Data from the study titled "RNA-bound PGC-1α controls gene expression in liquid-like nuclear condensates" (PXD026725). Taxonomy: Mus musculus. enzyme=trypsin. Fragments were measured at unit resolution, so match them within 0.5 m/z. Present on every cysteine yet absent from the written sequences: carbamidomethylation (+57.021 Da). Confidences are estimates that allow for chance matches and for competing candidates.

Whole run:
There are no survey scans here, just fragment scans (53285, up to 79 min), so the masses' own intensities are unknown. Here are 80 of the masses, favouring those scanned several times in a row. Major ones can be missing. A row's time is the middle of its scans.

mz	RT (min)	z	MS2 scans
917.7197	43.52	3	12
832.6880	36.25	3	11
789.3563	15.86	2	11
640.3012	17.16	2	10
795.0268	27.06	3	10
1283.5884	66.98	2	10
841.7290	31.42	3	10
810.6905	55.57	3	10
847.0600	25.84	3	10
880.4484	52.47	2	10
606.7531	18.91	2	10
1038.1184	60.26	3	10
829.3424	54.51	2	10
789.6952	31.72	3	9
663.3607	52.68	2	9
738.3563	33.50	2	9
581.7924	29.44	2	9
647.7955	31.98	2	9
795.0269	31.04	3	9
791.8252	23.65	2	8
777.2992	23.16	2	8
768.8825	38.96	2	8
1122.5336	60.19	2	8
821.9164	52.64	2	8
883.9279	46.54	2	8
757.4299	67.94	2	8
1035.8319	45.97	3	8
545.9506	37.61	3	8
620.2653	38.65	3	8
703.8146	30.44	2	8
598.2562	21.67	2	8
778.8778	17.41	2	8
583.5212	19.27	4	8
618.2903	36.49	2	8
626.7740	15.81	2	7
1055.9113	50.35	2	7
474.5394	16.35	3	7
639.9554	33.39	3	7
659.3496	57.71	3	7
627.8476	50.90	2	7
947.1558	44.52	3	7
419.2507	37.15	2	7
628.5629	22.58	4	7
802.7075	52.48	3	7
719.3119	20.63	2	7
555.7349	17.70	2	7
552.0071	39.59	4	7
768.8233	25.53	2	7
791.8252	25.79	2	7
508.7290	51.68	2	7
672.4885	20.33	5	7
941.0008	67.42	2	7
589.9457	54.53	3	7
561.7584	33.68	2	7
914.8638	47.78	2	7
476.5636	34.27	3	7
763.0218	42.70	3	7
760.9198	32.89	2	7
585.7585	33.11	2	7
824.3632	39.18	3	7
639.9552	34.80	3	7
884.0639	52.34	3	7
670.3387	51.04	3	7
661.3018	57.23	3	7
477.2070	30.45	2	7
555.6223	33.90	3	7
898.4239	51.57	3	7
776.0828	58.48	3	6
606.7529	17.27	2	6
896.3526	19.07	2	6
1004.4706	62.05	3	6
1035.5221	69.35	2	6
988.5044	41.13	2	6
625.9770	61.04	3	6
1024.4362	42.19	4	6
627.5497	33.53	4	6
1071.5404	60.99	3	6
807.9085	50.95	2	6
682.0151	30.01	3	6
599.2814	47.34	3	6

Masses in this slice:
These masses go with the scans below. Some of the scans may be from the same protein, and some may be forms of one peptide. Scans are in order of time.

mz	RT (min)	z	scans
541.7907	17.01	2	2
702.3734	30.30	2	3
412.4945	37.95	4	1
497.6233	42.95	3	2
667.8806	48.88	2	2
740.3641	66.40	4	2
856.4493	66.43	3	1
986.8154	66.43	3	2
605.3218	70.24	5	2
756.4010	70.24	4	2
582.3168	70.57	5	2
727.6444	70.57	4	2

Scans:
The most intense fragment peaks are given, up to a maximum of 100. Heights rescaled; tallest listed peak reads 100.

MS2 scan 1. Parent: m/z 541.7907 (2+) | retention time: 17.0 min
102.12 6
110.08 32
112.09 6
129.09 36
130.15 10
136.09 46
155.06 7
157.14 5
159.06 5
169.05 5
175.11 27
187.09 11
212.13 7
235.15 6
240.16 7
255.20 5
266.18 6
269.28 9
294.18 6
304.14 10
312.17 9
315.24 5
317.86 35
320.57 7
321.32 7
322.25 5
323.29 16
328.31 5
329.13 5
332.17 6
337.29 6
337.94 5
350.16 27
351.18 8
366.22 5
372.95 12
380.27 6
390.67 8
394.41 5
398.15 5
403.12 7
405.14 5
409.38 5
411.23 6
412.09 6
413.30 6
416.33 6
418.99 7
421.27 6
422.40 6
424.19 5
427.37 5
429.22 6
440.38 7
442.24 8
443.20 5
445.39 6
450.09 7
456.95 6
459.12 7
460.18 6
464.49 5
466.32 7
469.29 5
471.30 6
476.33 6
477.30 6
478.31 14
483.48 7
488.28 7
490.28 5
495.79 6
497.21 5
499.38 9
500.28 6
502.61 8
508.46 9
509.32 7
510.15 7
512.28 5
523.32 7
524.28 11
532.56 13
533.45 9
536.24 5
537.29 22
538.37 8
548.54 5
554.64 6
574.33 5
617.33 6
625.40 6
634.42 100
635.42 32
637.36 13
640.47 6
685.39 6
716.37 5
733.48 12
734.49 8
Sequence: EGYVPPKHR [secure]
Peak identities:
mz,ion
102.12,a(1)
110.08,immonium H
136.09,immonium Y
157.14,y(1)-H2O
159.06,a(2)
169.05,b(2)-H2O
175.11,y(1)
187.09,b(2)
269.28,y(4)^2+
294.18,y(2)-H2O
312.17,y(2)
317.86,y(5)^2+
332.17,b(3)-H2O
350.16,b(3)
351.18,b(3) 13C
440.38,y(3)
537.29,y(4)
538.37,y(4) 13C
617.33,y(5)-NH3
634.42,y(5)
635.42,y(5) 13C
733.48,y(6)

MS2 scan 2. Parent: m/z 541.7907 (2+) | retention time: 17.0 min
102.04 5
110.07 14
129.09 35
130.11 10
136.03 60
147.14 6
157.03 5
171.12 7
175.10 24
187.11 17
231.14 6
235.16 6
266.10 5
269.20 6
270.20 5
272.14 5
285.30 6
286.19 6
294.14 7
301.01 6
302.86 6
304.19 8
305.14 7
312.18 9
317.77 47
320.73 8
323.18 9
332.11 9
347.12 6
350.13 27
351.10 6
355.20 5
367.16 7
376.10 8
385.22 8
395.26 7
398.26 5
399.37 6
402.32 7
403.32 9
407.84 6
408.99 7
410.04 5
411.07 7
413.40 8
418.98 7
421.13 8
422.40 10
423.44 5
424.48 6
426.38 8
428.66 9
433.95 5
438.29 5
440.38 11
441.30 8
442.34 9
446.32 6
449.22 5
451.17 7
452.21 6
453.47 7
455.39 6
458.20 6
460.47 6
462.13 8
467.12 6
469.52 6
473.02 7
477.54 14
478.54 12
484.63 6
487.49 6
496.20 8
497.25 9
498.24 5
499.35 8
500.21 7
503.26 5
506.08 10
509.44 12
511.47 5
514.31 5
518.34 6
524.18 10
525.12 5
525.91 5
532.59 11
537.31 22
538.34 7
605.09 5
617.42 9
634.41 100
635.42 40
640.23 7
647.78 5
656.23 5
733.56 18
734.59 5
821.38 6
Same precursor as scan 1 and at about the same time. Recurring here: that scan's b(3), y(1), y(2), y(3), y(4), y(5), y(5)^2+ and y(6).
Sequence: EGYVPPKHR [secure]
Peak identities:
mz,ion
102.04,a(1)
110.07,immonium H
136.03,immonium Y
175.10,y(1)
187.11,b(2)
312.18,y(2)
317.77,y(5)^2+
332.11,b(3)-H2O
350.13,b(3)
351.10,b(3) 13C
440.38,y(3)
449.22,b(4)
477.54,y(8)^2+
537.31,y(4)
538.34,y(4) 13C
617.42,y(5)-NH3
634.41,y(5)
635.42,y(5) 13C
733.56,y(6)
734.59,y(6) 13C

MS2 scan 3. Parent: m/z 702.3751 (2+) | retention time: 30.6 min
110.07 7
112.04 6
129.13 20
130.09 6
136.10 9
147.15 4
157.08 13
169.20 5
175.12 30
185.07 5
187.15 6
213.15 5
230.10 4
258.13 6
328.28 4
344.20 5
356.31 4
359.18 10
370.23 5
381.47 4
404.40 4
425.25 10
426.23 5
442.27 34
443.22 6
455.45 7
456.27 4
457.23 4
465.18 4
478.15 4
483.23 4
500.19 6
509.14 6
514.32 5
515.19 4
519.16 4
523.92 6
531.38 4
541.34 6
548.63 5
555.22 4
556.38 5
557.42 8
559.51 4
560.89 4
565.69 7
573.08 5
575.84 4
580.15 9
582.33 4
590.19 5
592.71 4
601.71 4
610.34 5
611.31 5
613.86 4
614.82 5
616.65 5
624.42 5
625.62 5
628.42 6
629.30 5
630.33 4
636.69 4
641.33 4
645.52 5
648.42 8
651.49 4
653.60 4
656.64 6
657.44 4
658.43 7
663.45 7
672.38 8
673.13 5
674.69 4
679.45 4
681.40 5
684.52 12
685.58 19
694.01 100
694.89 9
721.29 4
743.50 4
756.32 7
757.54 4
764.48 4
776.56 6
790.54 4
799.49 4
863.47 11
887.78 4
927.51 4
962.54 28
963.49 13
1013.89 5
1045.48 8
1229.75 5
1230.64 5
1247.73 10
Sequence: RGLDVSKCEIAR [secure]
Peak identities:
mz,ion
129.13,a(1)
157.08,y(1)-H2O
175.12,y(1)
359.18,y(3)
425.25,b(4)-NH3
442.27,b(4)
443.22,b(4) 13C
541.34,b(5)
580.15,b(10)^2+
610.34,b(6)-H2O
611.31,b(6)-NH3
628.42,b(6)
648.42,y(5)
756.32,b(7)
776.56,y(6)
863.47,y(7)
962.54,y(8)
963.49,y(8) 13C
1045.48,b(9)
1247.73,y(11)

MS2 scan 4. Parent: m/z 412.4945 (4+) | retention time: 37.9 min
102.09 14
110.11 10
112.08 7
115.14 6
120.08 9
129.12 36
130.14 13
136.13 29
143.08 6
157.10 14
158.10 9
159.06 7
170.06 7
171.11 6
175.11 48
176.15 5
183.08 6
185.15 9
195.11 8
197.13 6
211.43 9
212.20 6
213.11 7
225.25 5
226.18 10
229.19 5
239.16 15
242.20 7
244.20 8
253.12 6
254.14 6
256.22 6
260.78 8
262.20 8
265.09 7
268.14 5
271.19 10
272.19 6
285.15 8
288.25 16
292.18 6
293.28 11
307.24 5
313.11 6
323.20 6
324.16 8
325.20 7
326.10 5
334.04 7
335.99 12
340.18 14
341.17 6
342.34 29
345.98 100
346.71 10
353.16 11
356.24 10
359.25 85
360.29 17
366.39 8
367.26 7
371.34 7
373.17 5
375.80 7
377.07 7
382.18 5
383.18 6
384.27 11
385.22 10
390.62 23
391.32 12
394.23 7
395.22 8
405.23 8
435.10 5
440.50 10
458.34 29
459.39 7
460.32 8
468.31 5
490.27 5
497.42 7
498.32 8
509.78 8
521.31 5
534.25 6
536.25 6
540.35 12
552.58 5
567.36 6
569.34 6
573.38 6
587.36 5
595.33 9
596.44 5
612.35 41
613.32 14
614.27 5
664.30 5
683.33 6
Sequence: RNILDVRPPASPRR [secure]
Peak identities:
mz,ion
129.12,a(1)
136.13,b(2)^2+
175.11,y(1)
271.19,b(2)
342.34,y(6)^2+
345.98,y(9)^3+
356.24,a(3) or b(6)^2+
384.27,b(3)
390.62,y(7)^2+
595.33,b(5)-NH3
612.35,b(5)
613.32,b(5) 13C

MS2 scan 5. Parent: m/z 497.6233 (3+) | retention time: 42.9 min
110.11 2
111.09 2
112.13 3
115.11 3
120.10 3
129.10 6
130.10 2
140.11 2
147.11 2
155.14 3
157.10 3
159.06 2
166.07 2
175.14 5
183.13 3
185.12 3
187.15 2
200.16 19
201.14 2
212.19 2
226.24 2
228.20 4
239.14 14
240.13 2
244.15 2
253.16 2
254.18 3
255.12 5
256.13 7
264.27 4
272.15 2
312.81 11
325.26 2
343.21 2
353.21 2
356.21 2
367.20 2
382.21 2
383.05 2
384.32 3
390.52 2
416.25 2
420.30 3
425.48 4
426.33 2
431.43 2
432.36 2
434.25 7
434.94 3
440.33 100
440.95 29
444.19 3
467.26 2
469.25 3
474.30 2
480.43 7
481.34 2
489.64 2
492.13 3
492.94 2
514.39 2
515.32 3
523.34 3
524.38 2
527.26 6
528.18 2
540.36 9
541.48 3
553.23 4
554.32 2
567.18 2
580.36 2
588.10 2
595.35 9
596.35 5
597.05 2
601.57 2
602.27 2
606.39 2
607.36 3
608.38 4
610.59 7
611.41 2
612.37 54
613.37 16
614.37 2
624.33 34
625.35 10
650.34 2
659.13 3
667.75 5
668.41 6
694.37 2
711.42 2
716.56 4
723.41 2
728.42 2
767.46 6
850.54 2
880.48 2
Compared with scan 4, the neutral mass is about 156.10 Da lighter. The peaks in common include that scan's b(3), b(5) and y(1). Shifted by that mass, divided by the ion's charge: scan 4's y(7)^2+ to 312.81 (y(6)^2+ here).
Sequence: RNILDVRPPASPR [secure]
Peak identities:
mz,ion
129.10,a(1)
175.14,y(1)
253.16,b(2)-H2O
312.81,y(6)^2+
384.32,b(3)
440.33,y(8)^2+
527.26,y(5)
528.18,y(5) 13C
595.35,b(5)-NH3
612.37,b(5)
613.37,b(5) 13C
624.33,y(6)
625.35,y(6) 13C
711.42,b(6)

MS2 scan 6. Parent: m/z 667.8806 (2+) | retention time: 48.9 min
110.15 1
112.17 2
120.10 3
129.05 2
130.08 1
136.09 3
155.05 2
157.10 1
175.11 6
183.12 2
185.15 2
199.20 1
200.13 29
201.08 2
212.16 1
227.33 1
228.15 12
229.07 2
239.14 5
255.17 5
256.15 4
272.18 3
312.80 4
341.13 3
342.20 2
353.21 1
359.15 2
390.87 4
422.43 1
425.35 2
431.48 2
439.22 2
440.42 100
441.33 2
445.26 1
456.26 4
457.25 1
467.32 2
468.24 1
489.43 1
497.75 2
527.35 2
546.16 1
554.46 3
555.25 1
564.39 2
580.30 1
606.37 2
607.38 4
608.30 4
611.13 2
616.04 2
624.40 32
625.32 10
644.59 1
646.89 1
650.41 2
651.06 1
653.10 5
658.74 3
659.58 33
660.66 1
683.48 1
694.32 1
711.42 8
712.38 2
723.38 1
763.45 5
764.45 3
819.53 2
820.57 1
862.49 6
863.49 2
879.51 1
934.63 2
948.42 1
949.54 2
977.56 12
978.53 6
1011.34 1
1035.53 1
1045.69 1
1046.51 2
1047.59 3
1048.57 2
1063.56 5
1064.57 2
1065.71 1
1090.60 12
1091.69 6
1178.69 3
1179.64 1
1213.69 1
Against scan 5, this peptide measures about 156.10 Da lighter. Shared peaks include that scan's y(1), y(6), y(6)^2+ and y(8)^2+. Shifted by that mass: scan 5's b(3) to 228.15 (b(2) here), b(5) to 456.26 (b(4) here).
Sequence: NILDVRPPASPR [secure]
Peak identities:
mz,ion
175.11,y(1)
200.13,a(2)
228.15,b(2)
255.17,y(2)-NH3
272.18,y(2)
312.80,y(6)^2+
390.87,y(7)^2+
440.42,y(8)^2+
456.26,b(4)
457.25,b(4) 13C
497.75,y(9)^2+
554.46,y(10)^2+
607.38,y(6)-NH3
624.40,y(6)
625.32,y(6) 13C
711.42,b(6)
712.38,b(6) 13C
763.45,y(7)-NH3
764.45,y(7)-NH3 13C
862.49,y(8)-NH3
863.49,y(8)-NH3 13C
977.56,y(9)-NH3
978.53,y(9)-NH3 13C
1063.56,b(10)
1064.57,b(10) 13C
1090.60,y(10)-NH3
1091.69,y(10)-NH3 13C

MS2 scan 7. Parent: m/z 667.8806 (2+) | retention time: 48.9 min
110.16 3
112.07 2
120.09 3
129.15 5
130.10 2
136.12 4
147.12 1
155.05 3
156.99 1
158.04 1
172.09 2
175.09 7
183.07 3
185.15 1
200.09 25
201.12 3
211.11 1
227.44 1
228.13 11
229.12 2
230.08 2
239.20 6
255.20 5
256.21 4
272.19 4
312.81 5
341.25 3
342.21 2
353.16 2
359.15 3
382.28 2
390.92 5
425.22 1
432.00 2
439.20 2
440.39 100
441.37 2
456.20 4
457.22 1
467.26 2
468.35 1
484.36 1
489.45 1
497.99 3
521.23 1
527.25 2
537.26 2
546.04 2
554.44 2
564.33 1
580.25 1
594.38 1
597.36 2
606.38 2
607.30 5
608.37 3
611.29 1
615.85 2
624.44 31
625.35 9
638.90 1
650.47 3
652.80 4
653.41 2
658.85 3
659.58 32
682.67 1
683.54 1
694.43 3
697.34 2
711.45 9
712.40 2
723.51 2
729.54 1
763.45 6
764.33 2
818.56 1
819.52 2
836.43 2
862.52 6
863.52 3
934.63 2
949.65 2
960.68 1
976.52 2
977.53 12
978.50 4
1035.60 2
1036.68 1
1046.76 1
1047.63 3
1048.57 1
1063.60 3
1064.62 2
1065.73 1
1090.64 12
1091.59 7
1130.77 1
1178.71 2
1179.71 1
The same precursor as scan 6 and at about the same time. Shared peaks include scan 6's b(10), y(1), y(2), y(6), y(6)^2+, y(7)^2+, y(8)^2+ and y(10)^2+.
Sequence: NILDVRPPASPR [secure]
Peak identities:
mz,ion
175.09,y(1)
200.09,a(2)
228.13,b(2)
255.20,y(2)-NH3
272.19,y(2)
312.81,y(6)^2+
341.25,b(3)
359.15,y(3)
390.92,y(7)^2+
440.39,y(8)^2+
456.20,b(4)
457.22,b(4) 13C
554.44,y(10)^2+
607.30,y(6)-NH3
624.44,y(6)
625.35,y(6) 13C
658.85,p-H2O^2+
694.43,b(6)-NH3
711.45,b(6)
712.40,b(6) 13C
763.45,y(7)-NH3
764.33,y(7)-NH3 13C
862.52,y(8)-NH3
863.52,y(8)-NH3 13C
977.53,y(9)-NH3
978.50,y(9)-NH3 13C
1063.60,b(10)
1090.64,y(10)-NH3
1091.59,y(10)-NH3 13C

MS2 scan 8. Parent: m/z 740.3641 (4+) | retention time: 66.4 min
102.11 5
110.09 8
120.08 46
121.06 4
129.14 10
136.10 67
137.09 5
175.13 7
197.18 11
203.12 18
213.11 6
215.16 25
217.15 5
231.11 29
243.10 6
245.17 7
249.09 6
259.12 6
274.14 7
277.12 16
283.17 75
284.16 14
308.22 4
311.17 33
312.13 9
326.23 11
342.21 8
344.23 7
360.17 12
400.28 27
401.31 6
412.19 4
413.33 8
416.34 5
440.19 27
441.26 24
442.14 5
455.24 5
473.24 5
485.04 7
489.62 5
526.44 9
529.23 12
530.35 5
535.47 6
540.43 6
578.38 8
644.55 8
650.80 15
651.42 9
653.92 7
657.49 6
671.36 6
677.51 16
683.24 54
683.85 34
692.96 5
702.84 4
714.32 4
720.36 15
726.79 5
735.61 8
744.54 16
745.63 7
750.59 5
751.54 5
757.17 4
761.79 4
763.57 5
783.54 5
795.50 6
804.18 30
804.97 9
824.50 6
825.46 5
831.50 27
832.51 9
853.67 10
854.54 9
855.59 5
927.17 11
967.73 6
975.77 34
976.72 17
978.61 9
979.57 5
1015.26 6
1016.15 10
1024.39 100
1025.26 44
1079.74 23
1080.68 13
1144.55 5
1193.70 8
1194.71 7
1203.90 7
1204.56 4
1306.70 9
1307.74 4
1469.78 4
Sequence: YFEITEEPPFVHYLNTFSSKEPQR [secure]
Peak identities:
mz,ion
110.09,immonium H
120.08,immonium F
136.10,immonium Y
175.13,y(1)
283.17,a(2)
311.17,b(2)
400.28,y(3)
401.31,y(3) 13C
412.19,a(3)
416.34,y(7)^2+
440.19,b(3)
529.23,y(4)
530.35,y(4) 13C
540.43,y(9)^2+
650.80,y(16)^3+
653.92,y(11)^2+
657.49,y(5)
683.24,y(17)^3+
735.61,y(12)^2+
744.54,y(6)
783.54,b(6)
804.18,y(13)^2+
831.50,y(7)
832.51,y(7) 13C
853.67,y(14)^2+
927.17,y(15)^2+
975.77,y(16)^2+
978.61,y(8)
979.57,y(8) 13C
1024.39,y(17)^2+
1079.74,y(9) or y(18)-H2O^2+
1193.70,y(10)
1306.70,y(11)
1307.74,y(11) 13C
1469.78,y(12)

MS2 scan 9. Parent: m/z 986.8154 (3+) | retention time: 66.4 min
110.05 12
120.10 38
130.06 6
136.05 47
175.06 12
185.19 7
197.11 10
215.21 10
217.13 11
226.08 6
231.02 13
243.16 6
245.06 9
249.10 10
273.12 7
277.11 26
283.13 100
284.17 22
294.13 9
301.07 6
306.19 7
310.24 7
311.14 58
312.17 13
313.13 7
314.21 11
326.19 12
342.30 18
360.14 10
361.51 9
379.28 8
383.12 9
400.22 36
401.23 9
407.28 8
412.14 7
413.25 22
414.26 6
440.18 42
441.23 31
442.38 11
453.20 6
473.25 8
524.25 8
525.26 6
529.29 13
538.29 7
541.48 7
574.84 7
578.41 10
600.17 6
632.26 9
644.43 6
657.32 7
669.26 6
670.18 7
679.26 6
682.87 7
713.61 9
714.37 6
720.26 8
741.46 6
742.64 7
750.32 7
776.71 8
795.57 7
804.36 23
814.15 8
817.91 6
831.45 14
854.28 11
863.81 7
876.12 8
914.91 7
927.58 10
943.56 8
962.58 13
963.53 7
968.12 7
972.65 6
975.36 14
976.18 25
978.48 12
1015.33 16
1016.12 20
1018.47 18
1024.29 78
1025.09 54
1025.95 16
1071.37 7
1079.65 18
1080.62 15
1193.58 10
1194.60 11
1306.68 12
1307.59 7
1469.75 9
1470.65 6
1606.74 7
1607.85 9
The same neutral mass as scan 8, in a different charge state and at about the same time. The peaks in common include that scan's y(7), y(8), y(10), y(11), y(12), y(13)^2+, y(16)^2+ and y(17)^2+.
Sequence: YFEITEEPPFVHYLNTFSSKEPQR [secure]
Peak identities:
mz,ion
110.05,immonium H
120.10,immonium F
136.05,immonium Y
175.06,y(1)
277.11,b(4)^2+
283.13,a(2)
311.14,b(2)
400.22,y(3)
401.23,y(3) 13C
412.14,a(3)
440.18,b(3)
529.29,y(4)
657.32,y(5)
804.36,y(13)^2+
817.91,b(13)-H2O^2+
831.45,y(7)
975.36,y(16)^2+
978.48,y(8)
1024.29,y(17)^2+
1079.65,y(9) or y(18)-H2O^2+
1193.58,y(10)
1194.60,y(20)-H2O^2+
1306.68,y(11)
1307.59,y(11) 13C
1469.75,y(12)
1470.65,y(12) 13C
1606.74,y(13)

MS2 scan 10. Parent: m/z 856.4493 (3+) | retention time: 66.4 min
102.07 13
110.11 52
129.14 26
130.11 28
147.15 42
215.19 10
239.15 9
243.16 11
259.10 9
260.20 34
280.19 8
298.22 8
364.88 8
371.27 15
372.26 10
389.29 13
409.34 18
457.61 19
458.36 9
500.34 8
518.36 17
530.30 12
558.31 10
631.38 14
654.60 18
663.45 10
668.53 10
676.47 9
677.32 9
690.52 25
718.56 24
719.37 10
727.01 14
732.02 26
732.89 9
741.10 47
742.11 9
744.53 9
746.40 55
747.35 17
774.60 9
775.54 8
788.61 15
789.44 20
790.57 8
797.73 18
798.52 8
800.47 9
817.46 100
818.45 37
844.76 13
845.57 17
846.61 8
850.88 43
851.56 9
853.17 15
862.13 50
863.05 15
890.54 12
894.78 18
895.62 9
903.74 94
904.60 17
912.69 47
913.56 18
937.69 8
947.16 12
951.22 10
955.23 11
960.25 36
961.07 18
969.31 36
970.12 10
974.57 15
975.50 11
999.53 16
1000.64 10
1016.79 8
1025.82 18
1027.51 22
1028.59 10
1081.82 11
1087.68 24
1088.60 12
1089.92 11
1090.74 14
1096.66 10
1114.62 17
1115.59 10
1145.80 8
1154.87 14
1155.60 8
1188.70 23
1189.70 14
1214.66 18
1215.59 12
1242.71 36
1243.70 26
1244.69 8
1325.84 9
Sequence: RSQSASEAPLSQHTLETLLEEIK [secure]
Peak identities:
mz,ion
110.11,immonium H
129.14,a(1) or y(1)-H2O
130.11,y(1)-NH3
147.15,y(1)
260.20,y(2)
371.27,y(3)-H2O
389.29,y(3)
409.34,b(8)^2+
500.34,y(4)-H2O
518.36,y(4)
530.30,b(5)
631.38,y(5)
663.45,y(11)^2+
690.52,b(13)^2+
732.02,b(14)-H2O^2+
741.10,b(14)^2+
744.53,y(6)
746.40,b(7)
747.35,b(7) 13C
788.61,b(15)-H2O^2+
797.73,b(15)^2+
817.46,b(8)
818.45,b(8) 13C
845.57,y(7)
846.61,y(7) 13C
850.88,p-H2O^3+
862.13,b(16)^2+
912.69,b(17)^2+
960.25,b(18)-H2O^2+
969.31,b(18)^2+
974.57,y(8)
975.50,y(8) 13C
999.53,a(10)
1016.79,b(19)-H2O^2+
1025.82,b(19)^2+
1027.51,b(10)
1028.59,b(10) 13C
1087.68,y(9)
1088.60,y(9) 13C
1114.62,b(11)
1115.59,b(11) 13C
1145.80,b(21)-H2O^2+
1154.87,b(21)^2+
1188.70,y(10)
1189.70,y(10) 13C
1242.71,b(12)
1243.70,b(12) 13C
1325.84,y(11)

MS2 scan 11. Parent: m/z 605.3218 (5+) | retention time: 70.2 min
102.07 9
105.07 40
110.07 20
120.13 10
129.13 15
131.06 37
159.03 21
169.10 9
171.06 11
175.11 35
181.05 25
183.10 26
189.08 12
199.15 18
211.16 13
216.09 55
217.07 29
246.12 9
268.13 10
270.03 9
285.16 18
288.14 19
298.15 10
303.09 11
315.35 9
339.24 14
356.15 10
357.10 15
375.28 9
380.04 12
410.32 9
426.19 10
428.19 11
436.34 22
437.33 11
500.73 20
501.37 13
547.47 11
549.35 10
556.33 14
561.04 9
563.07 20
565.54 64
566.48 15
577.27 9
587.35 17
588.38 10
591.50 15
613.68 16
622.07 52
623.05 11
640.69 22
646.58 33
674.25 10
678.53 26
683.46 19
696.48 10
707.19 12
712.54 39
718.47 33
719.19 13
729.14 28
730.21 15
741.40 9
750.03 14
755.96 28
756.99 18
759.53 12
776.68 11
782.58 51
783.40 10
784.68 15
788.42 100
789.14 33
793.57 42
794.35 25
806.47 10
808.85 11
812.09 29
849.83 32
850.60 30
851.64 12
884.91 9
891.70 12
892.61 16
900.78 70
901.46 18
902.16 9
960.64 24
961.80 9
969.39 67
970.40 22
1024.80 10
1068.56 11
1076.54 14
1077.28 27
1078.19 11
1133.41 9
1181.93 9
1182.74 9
Sequence: SQSASEAPLSQHTLETLLEEIKALRDR [secure]
Peak identities:
mz,ion
110.07,immonium H
175.11,y(1)
216.09,b(2)
285.16,b(3)-H2O
303.09,b(3)
356.15,b(4)-H2O
357.10,b(4)-NH3
565.54,y(9)^2+
622.07,y(10)^2+
646.58,y(16)^3+
718.47,y(18)^3+
741.40,y(6)-NH3 or b(8)-NH3
788.42,y(20)^3+
793.57,y(13)^2+
849.83,y(14)^2+
900.78,y(15)^2+
969.39,y(16)^2+
1076.54,b(20)^2+ or y(18)^2+
1133.41,y(19)^2+ or b(21)^2+
1181.93,y(20)^2+

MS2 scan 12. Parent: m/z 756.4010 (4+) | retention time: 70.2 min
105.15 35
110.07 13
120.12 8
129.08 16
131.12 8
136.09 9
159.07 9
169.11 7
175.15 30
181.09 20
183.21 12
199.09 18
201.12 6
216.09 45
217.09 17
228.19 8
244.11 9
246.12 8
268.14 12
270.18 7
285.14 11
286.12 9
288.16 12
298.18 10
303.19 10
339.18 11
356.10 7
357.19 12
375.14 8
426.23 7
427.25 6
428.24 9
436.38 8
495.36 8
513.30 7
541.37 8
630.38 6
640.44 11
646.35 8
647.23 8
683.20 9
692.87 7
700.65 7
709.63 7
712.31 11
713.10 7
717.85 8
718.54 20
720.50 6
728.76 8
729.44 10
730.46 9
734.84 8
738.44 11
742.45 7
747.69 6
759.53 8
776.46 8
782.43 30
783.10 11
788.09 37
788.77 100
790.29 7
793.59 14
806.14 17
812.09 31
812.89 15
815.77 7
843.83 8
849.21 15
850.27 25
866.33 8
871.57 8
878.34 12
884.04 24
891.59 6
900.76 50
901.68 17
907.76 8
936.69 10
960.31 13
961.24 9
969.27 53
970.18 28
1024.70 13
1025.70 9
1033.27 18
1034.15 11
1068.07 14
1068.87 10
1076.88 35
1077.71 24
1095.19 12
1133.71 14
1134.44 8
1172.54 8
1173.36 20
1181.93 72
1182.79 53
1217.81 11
Same neutral mass as scan 11, at another charge and at about the same time. The peaks in common include that scan's b(3), y(1), y(13)^2+, y(14)^2+, y(15)^2+, y(16)^2+, y(20)^2+ and y(20)^3+.
Sequence: SQSASEAPLSQHTLETLLEEIKALRDR [secure]
Peak identities:
mz,ion
110.07,immonium H
175.15,y(1)
199.09,b(2)-NH3
216.09,b(2)
285.14,b(3)-H2O
303.19,b(3)
356.10,b(4)-H2O
357.19,b(4)-NH3
428.24,y(3)-H2O
436.38,y(7)^2+ or b(9)^2+
541.37,y(4)-H2O
630.38,y(5)
788.09,y(20)^3+
793.59,y(13)^2+
812.09,y(21)^3+
850.27,y(14)^2+
884.04,y(23)^3+
900.76,y(15)^2+
907.76,y(24)^3+
936.69,y(25)^3+
969.27,y(16)^2+
1033.27,y(17)^2+
1076.88,y(18)^2+ or b(20)^2+
1181.93,y(20)^2+

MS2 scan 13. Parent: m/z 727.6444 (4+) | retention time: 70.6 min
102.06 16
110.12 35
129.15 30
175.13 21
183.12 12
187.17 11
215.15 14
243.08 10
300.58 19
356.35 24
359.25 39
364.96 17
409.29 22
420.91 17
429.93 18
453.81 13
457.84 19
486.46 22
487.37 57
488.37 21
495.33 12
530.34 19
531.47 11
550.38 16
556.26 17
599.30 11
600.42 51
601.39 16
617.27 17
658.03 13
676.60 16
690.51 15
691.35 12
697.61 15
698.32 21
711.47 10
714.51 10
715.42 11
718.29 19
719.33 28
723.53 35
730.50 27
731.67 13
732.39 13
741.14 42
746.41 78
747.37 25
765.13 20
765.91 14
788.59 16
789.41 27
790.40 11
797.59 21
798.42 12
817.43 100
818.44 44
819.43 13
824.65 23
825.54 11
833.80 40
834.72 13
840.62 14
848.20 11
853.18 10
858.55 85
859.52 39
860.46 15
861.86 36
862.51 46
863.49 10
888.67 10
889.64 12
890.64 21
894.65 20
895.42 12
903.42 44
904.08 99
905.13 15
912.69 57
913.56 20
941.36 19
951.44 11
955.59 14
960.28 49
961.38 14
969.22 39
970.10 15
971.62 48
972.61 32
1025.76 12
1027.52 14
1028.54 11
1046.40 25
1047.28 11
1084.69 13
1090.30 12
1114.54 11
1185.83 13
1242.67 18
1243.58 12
Compared with scan 10, the neutral mass is about 340.22 Da heavier. The peaks in common include that scan's b(12), b(13)^2+, b(14)^2+, b(15)^2+, b(16)^2+, b(17)^2+, b(18)^2+ and b(19)^2+. Shifted by that mass: scan 10's y(1) to 487.37 (y(4) here), y(2) to 600.42 (y(5) here), y(4) to 858.55 (y(7) here), y(5) to 971.62 (y(8) here), y(6) to 1084.69 (y(9) here).
Sequence: RSQSASEAPLSQHTLETLLEEIKALR [secure]
Peak identities:
mz,ion
110.12,immonium H
129.15,a(1)
175.13,y(1)
359.25,y(3)
409.29,b(8)^2+
429.93,y(7)^2+
457.84,b(9)^2+
486.46,y(8)^2+
487.37,y(4)
488.37,y(4) 13C
530.34,b(5)
599.30,b(6)-H2O
600.42,y(5)
601.39,y(5) 13C
617.27,b(6)
658.03,y(11)^2+
690.51,b(13)^2+
711.47,y(6)-H2O
723.53,p-H2O^4+
741.14,b(14)^2+
746.41,b(7)
747.37,b(7) 13C
765.13,y(13)^2+
788.59,b(15)-H2O^2+
797.59,b(15)^2+
817.43,b(8)
818.44,b(8) 13C
833.80,y(14)^2+
858.55,y(7)
859.52,y(7) 13C
861.86,b(16)^2+
912.69,b(17)^2+
969.22,b(18)^2+
971.62,y(8)
972.61,y(8) 13C
1025.76,b(19)^2+
1027.52,b(10)
1028.54,b(10) 13C
1046.40,y(18)^2+
1084.69,y(9)
1090.30,b(20)^2+
1114.54,b(11)
1185.83,y(10)
1242.67,b(12)
1243.58,b(12) 13C

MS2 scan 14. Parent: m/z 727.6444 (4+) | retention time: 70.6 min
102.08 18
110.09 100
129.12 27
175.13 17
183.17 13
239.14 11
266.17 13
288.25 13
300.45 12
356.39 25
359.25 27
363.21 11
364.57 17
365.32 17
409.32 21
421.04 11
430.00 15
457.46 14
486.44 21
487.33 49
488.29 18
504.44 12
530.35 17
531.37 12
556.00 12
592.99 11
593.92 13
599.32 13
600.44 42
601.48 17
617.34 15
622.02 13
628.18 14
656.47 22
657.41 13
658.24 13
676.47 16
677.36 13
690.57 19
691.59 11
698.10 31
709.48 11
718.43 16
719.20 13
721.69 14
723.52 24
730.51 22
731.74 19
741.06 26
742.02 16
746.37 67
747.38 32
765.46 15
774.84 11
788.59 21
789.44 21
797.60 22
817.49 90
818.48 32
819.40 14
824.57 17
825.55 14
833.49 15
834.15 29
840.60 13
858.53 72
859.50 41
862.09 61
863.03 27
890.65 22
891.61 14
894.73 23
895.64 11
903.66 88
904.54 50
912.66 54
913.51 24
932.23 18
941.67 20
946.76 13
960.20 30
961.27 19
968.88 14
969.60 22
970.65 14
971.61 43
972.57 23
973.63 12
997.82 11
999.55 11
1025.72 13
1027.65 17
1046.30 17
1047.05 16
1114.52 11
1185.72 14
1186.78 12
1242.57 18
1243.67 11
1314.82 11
Same precursor as scan 13 and at about the same time. Recurring here: scan 13's y(4), y(5), y(7), y(8), y(8)^2+, y(10), y(14)^2+ and y(18)^2+.
Sequence: RSQSASEAPLSQHTLETLLEEIKALR [secure]
Peak identities:
mz,ion
110.09,immonium H
129.12,a(1)
175.13,y(1)
288.25,y(2)
359.25,y(3)
409.32,b(8)^2+
486.44,y(8)^2+
487.33,y(4)
488.29,y(4) 13C
530.35,b(5)
599.32,b(6)-H2O
600.44,y(5)
601.48,y(5) 13C
617.34,b(6)
690.57,b(13)^2+
698.10,y(18)^3+
741.06,b(14)^2+
746.37,b(7)
747.38,b(7) 13C
788.59,b(15)-H2O^2+
797.60,b(15)^2+
817.49,b(8) or y(22)^3+
833.49,y(14)^2+
858.53,y(7)
859.50,y(7) 13C
862.09,b(16)^2+
903.66,b(17)-H2O^2+
912.66,b(17)^2+
960.20,b(18)-H2O^2+
971.61,y(8)
972.57,y(8) 13C
997.82,y(17)^2+
999.55,a(10)
1025.72,b(19)^2+
1046.30,y(18)^2+
1114.52,b(11)
1185.72,y(10)
1186.78,y(10) 13C
1242.57,b(12)
1243.67,b(12) 13C
1314.82,y(11)

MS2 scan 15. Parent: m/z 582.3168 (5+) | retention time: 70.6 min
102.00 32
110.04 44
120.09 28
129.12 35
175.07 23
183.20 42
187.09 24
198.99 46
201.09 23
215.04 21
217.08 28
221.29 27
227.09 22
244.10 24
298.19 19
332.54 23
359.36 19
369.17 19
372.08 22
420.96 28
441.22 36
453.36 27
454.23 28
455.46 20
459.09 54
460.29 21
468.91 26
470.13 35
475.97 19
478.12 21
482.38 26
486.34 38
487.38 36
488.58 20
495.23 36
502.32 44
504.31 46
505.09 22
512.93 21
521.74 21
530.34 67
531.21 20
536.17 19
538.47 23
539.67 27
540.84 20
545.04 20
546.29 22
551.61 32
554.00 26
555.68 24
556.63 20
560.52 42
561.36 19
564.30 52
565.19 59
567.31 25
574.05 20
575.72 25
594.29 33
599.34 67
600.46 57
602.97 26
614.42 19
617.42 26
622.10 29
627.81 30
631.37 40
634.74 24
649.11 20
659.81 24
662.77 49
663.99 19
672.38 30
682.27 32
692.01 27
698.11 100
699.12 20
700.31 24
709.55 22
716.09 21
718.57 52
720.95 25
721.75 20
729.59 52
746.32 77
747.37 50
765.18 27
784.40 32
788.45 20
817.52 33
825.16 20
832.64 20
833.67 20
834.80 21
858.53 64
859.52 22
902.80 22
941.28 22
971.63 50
The same neutral mass as scan 13, in a different charge state and at about the same time. Shared peaks include scan 13's y(1), y(3), y(4), y(5), y(7), y(8), y(8)^2+ and y(13)^2+.
Sequence: RSQSASEAPLSQHTLETLLEEIKALR [secure]
Peak identities:
mz,ion
110.04,immonium H
129.12,a(1)
175.07,y(1)
244.10,b(2)
359.36,y(3)
441.22,b(4)-H2O
486.34,y(8)^2+
487.38,y(4)
530.34,b(5)
531.21,b(5) 13C
600.46,y(5)
617.42,b(6)
627.81,y(16)^3+
698.11,y(18)^3+
729.59,y(6)
746.32,b(7)
765.18,y(13)^2+
817.52,b(8) or y(22)^3+
858.53,y(7)
859.52,y(7) 13C
941.28,y(16)^2+
971.63,y(8)

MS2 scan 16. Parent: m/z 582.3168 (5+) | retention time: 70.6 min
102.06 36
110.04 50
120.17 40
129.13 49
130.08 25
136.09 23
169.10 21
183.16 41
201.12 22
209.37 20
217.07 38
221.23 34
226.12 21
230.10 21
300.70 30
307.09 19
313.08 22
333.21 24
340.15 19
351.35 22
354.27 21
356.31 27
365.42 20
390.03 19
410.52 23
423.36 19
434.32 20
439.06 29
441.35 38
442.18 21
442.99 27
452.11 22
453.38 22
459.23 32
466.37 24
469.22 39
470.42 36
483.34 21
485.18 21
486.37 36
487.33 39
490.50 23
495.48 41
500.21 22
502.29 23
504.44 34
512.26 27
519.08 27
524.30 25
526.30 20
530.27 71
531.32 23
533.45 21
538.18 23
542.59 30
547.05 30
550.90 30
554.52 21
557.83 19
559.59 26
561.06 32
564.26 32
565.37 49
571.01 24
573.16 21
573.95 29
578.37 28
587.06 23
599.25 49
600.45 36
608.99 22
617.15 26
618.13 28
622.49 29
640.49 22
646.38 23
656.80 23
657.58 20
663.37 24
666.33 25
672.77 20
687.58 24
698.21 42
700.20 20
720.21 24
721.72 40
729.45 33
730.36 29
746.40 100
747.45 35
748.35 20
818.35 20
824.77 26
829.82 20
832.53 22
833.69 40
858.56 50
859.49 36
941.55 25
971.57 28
Same precursor as scan 15 and at about the same time. The peaks in common include that scan's b(5), b(7), y(4), y(5), y(6), y(7), y(8) and y(8)^2+.
Sequence: RSQSASEAPLSQHTLETLLEEIKALR [secure]
Peak identities:
mz,ion
110.04,immonium H
129.13,a(1)
226.12,b(2)-H2O
230.10,b(4)^2+
459.23,b(4)
486.37,y(8)^2+
487.33,y(4)
502.29,a(5)
512.26,b(5)-H2O
530.27,b(5)
531.32,b(5) 13C
557.83,b(11)^2+
600.45,y(5)
721.72,y(19)^3+
729.45,y(6)
746.40,b(7)
747.45,b(7) 13C
833.69,y(14)^2+
858.56,y(7)
971.57,y(8)

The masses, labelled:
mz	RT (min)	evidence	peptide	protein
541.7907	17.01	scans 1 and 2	EGYVPPKHR	Coro6
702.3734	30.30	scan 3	RGLDVSKCEIAR	Coro6
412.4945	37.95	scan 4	RNILDVRPPASPRR	Coro6
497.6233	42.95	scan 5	RNILDVRPPASPR	Coro6
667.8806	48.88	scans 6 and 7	NILDVRPPASPR	Coro6
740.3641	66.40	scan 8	YFEITEEPPFVHYLNTFSSKEPQR	Coro6
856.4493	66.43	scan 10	RSQSASEAPLSQHTLETLLEEIK	Coro6
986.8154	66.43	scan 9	YFEITEEPPFVHYLNTFSSKEPQR	Coro6
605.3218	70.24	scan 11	SQSASEAPLSQHTLETLLEEIKALRDR	Coro6
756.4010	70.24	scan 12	SQSASEAPLSQHTLETLLEEIKALRDR	Coro6
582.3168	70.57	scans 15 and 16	RSQSASEAPLSQHTLETLLEEIKALR	Coro6
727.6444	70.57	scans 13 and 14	RSQSASEAPLSQHTLETLLEEIKALR	Coro6

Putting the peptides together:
- Scans 1, 2, 3, 4, 5, 6, 7, 8, 9, 10, 11, 12, 13, 14, 15 and 16: 9 peptides of Coronin-6 (Coro6, Q920M5). These scans cover residues 293-316, 324-335, 393-401 and 408-448 of its 471 residues.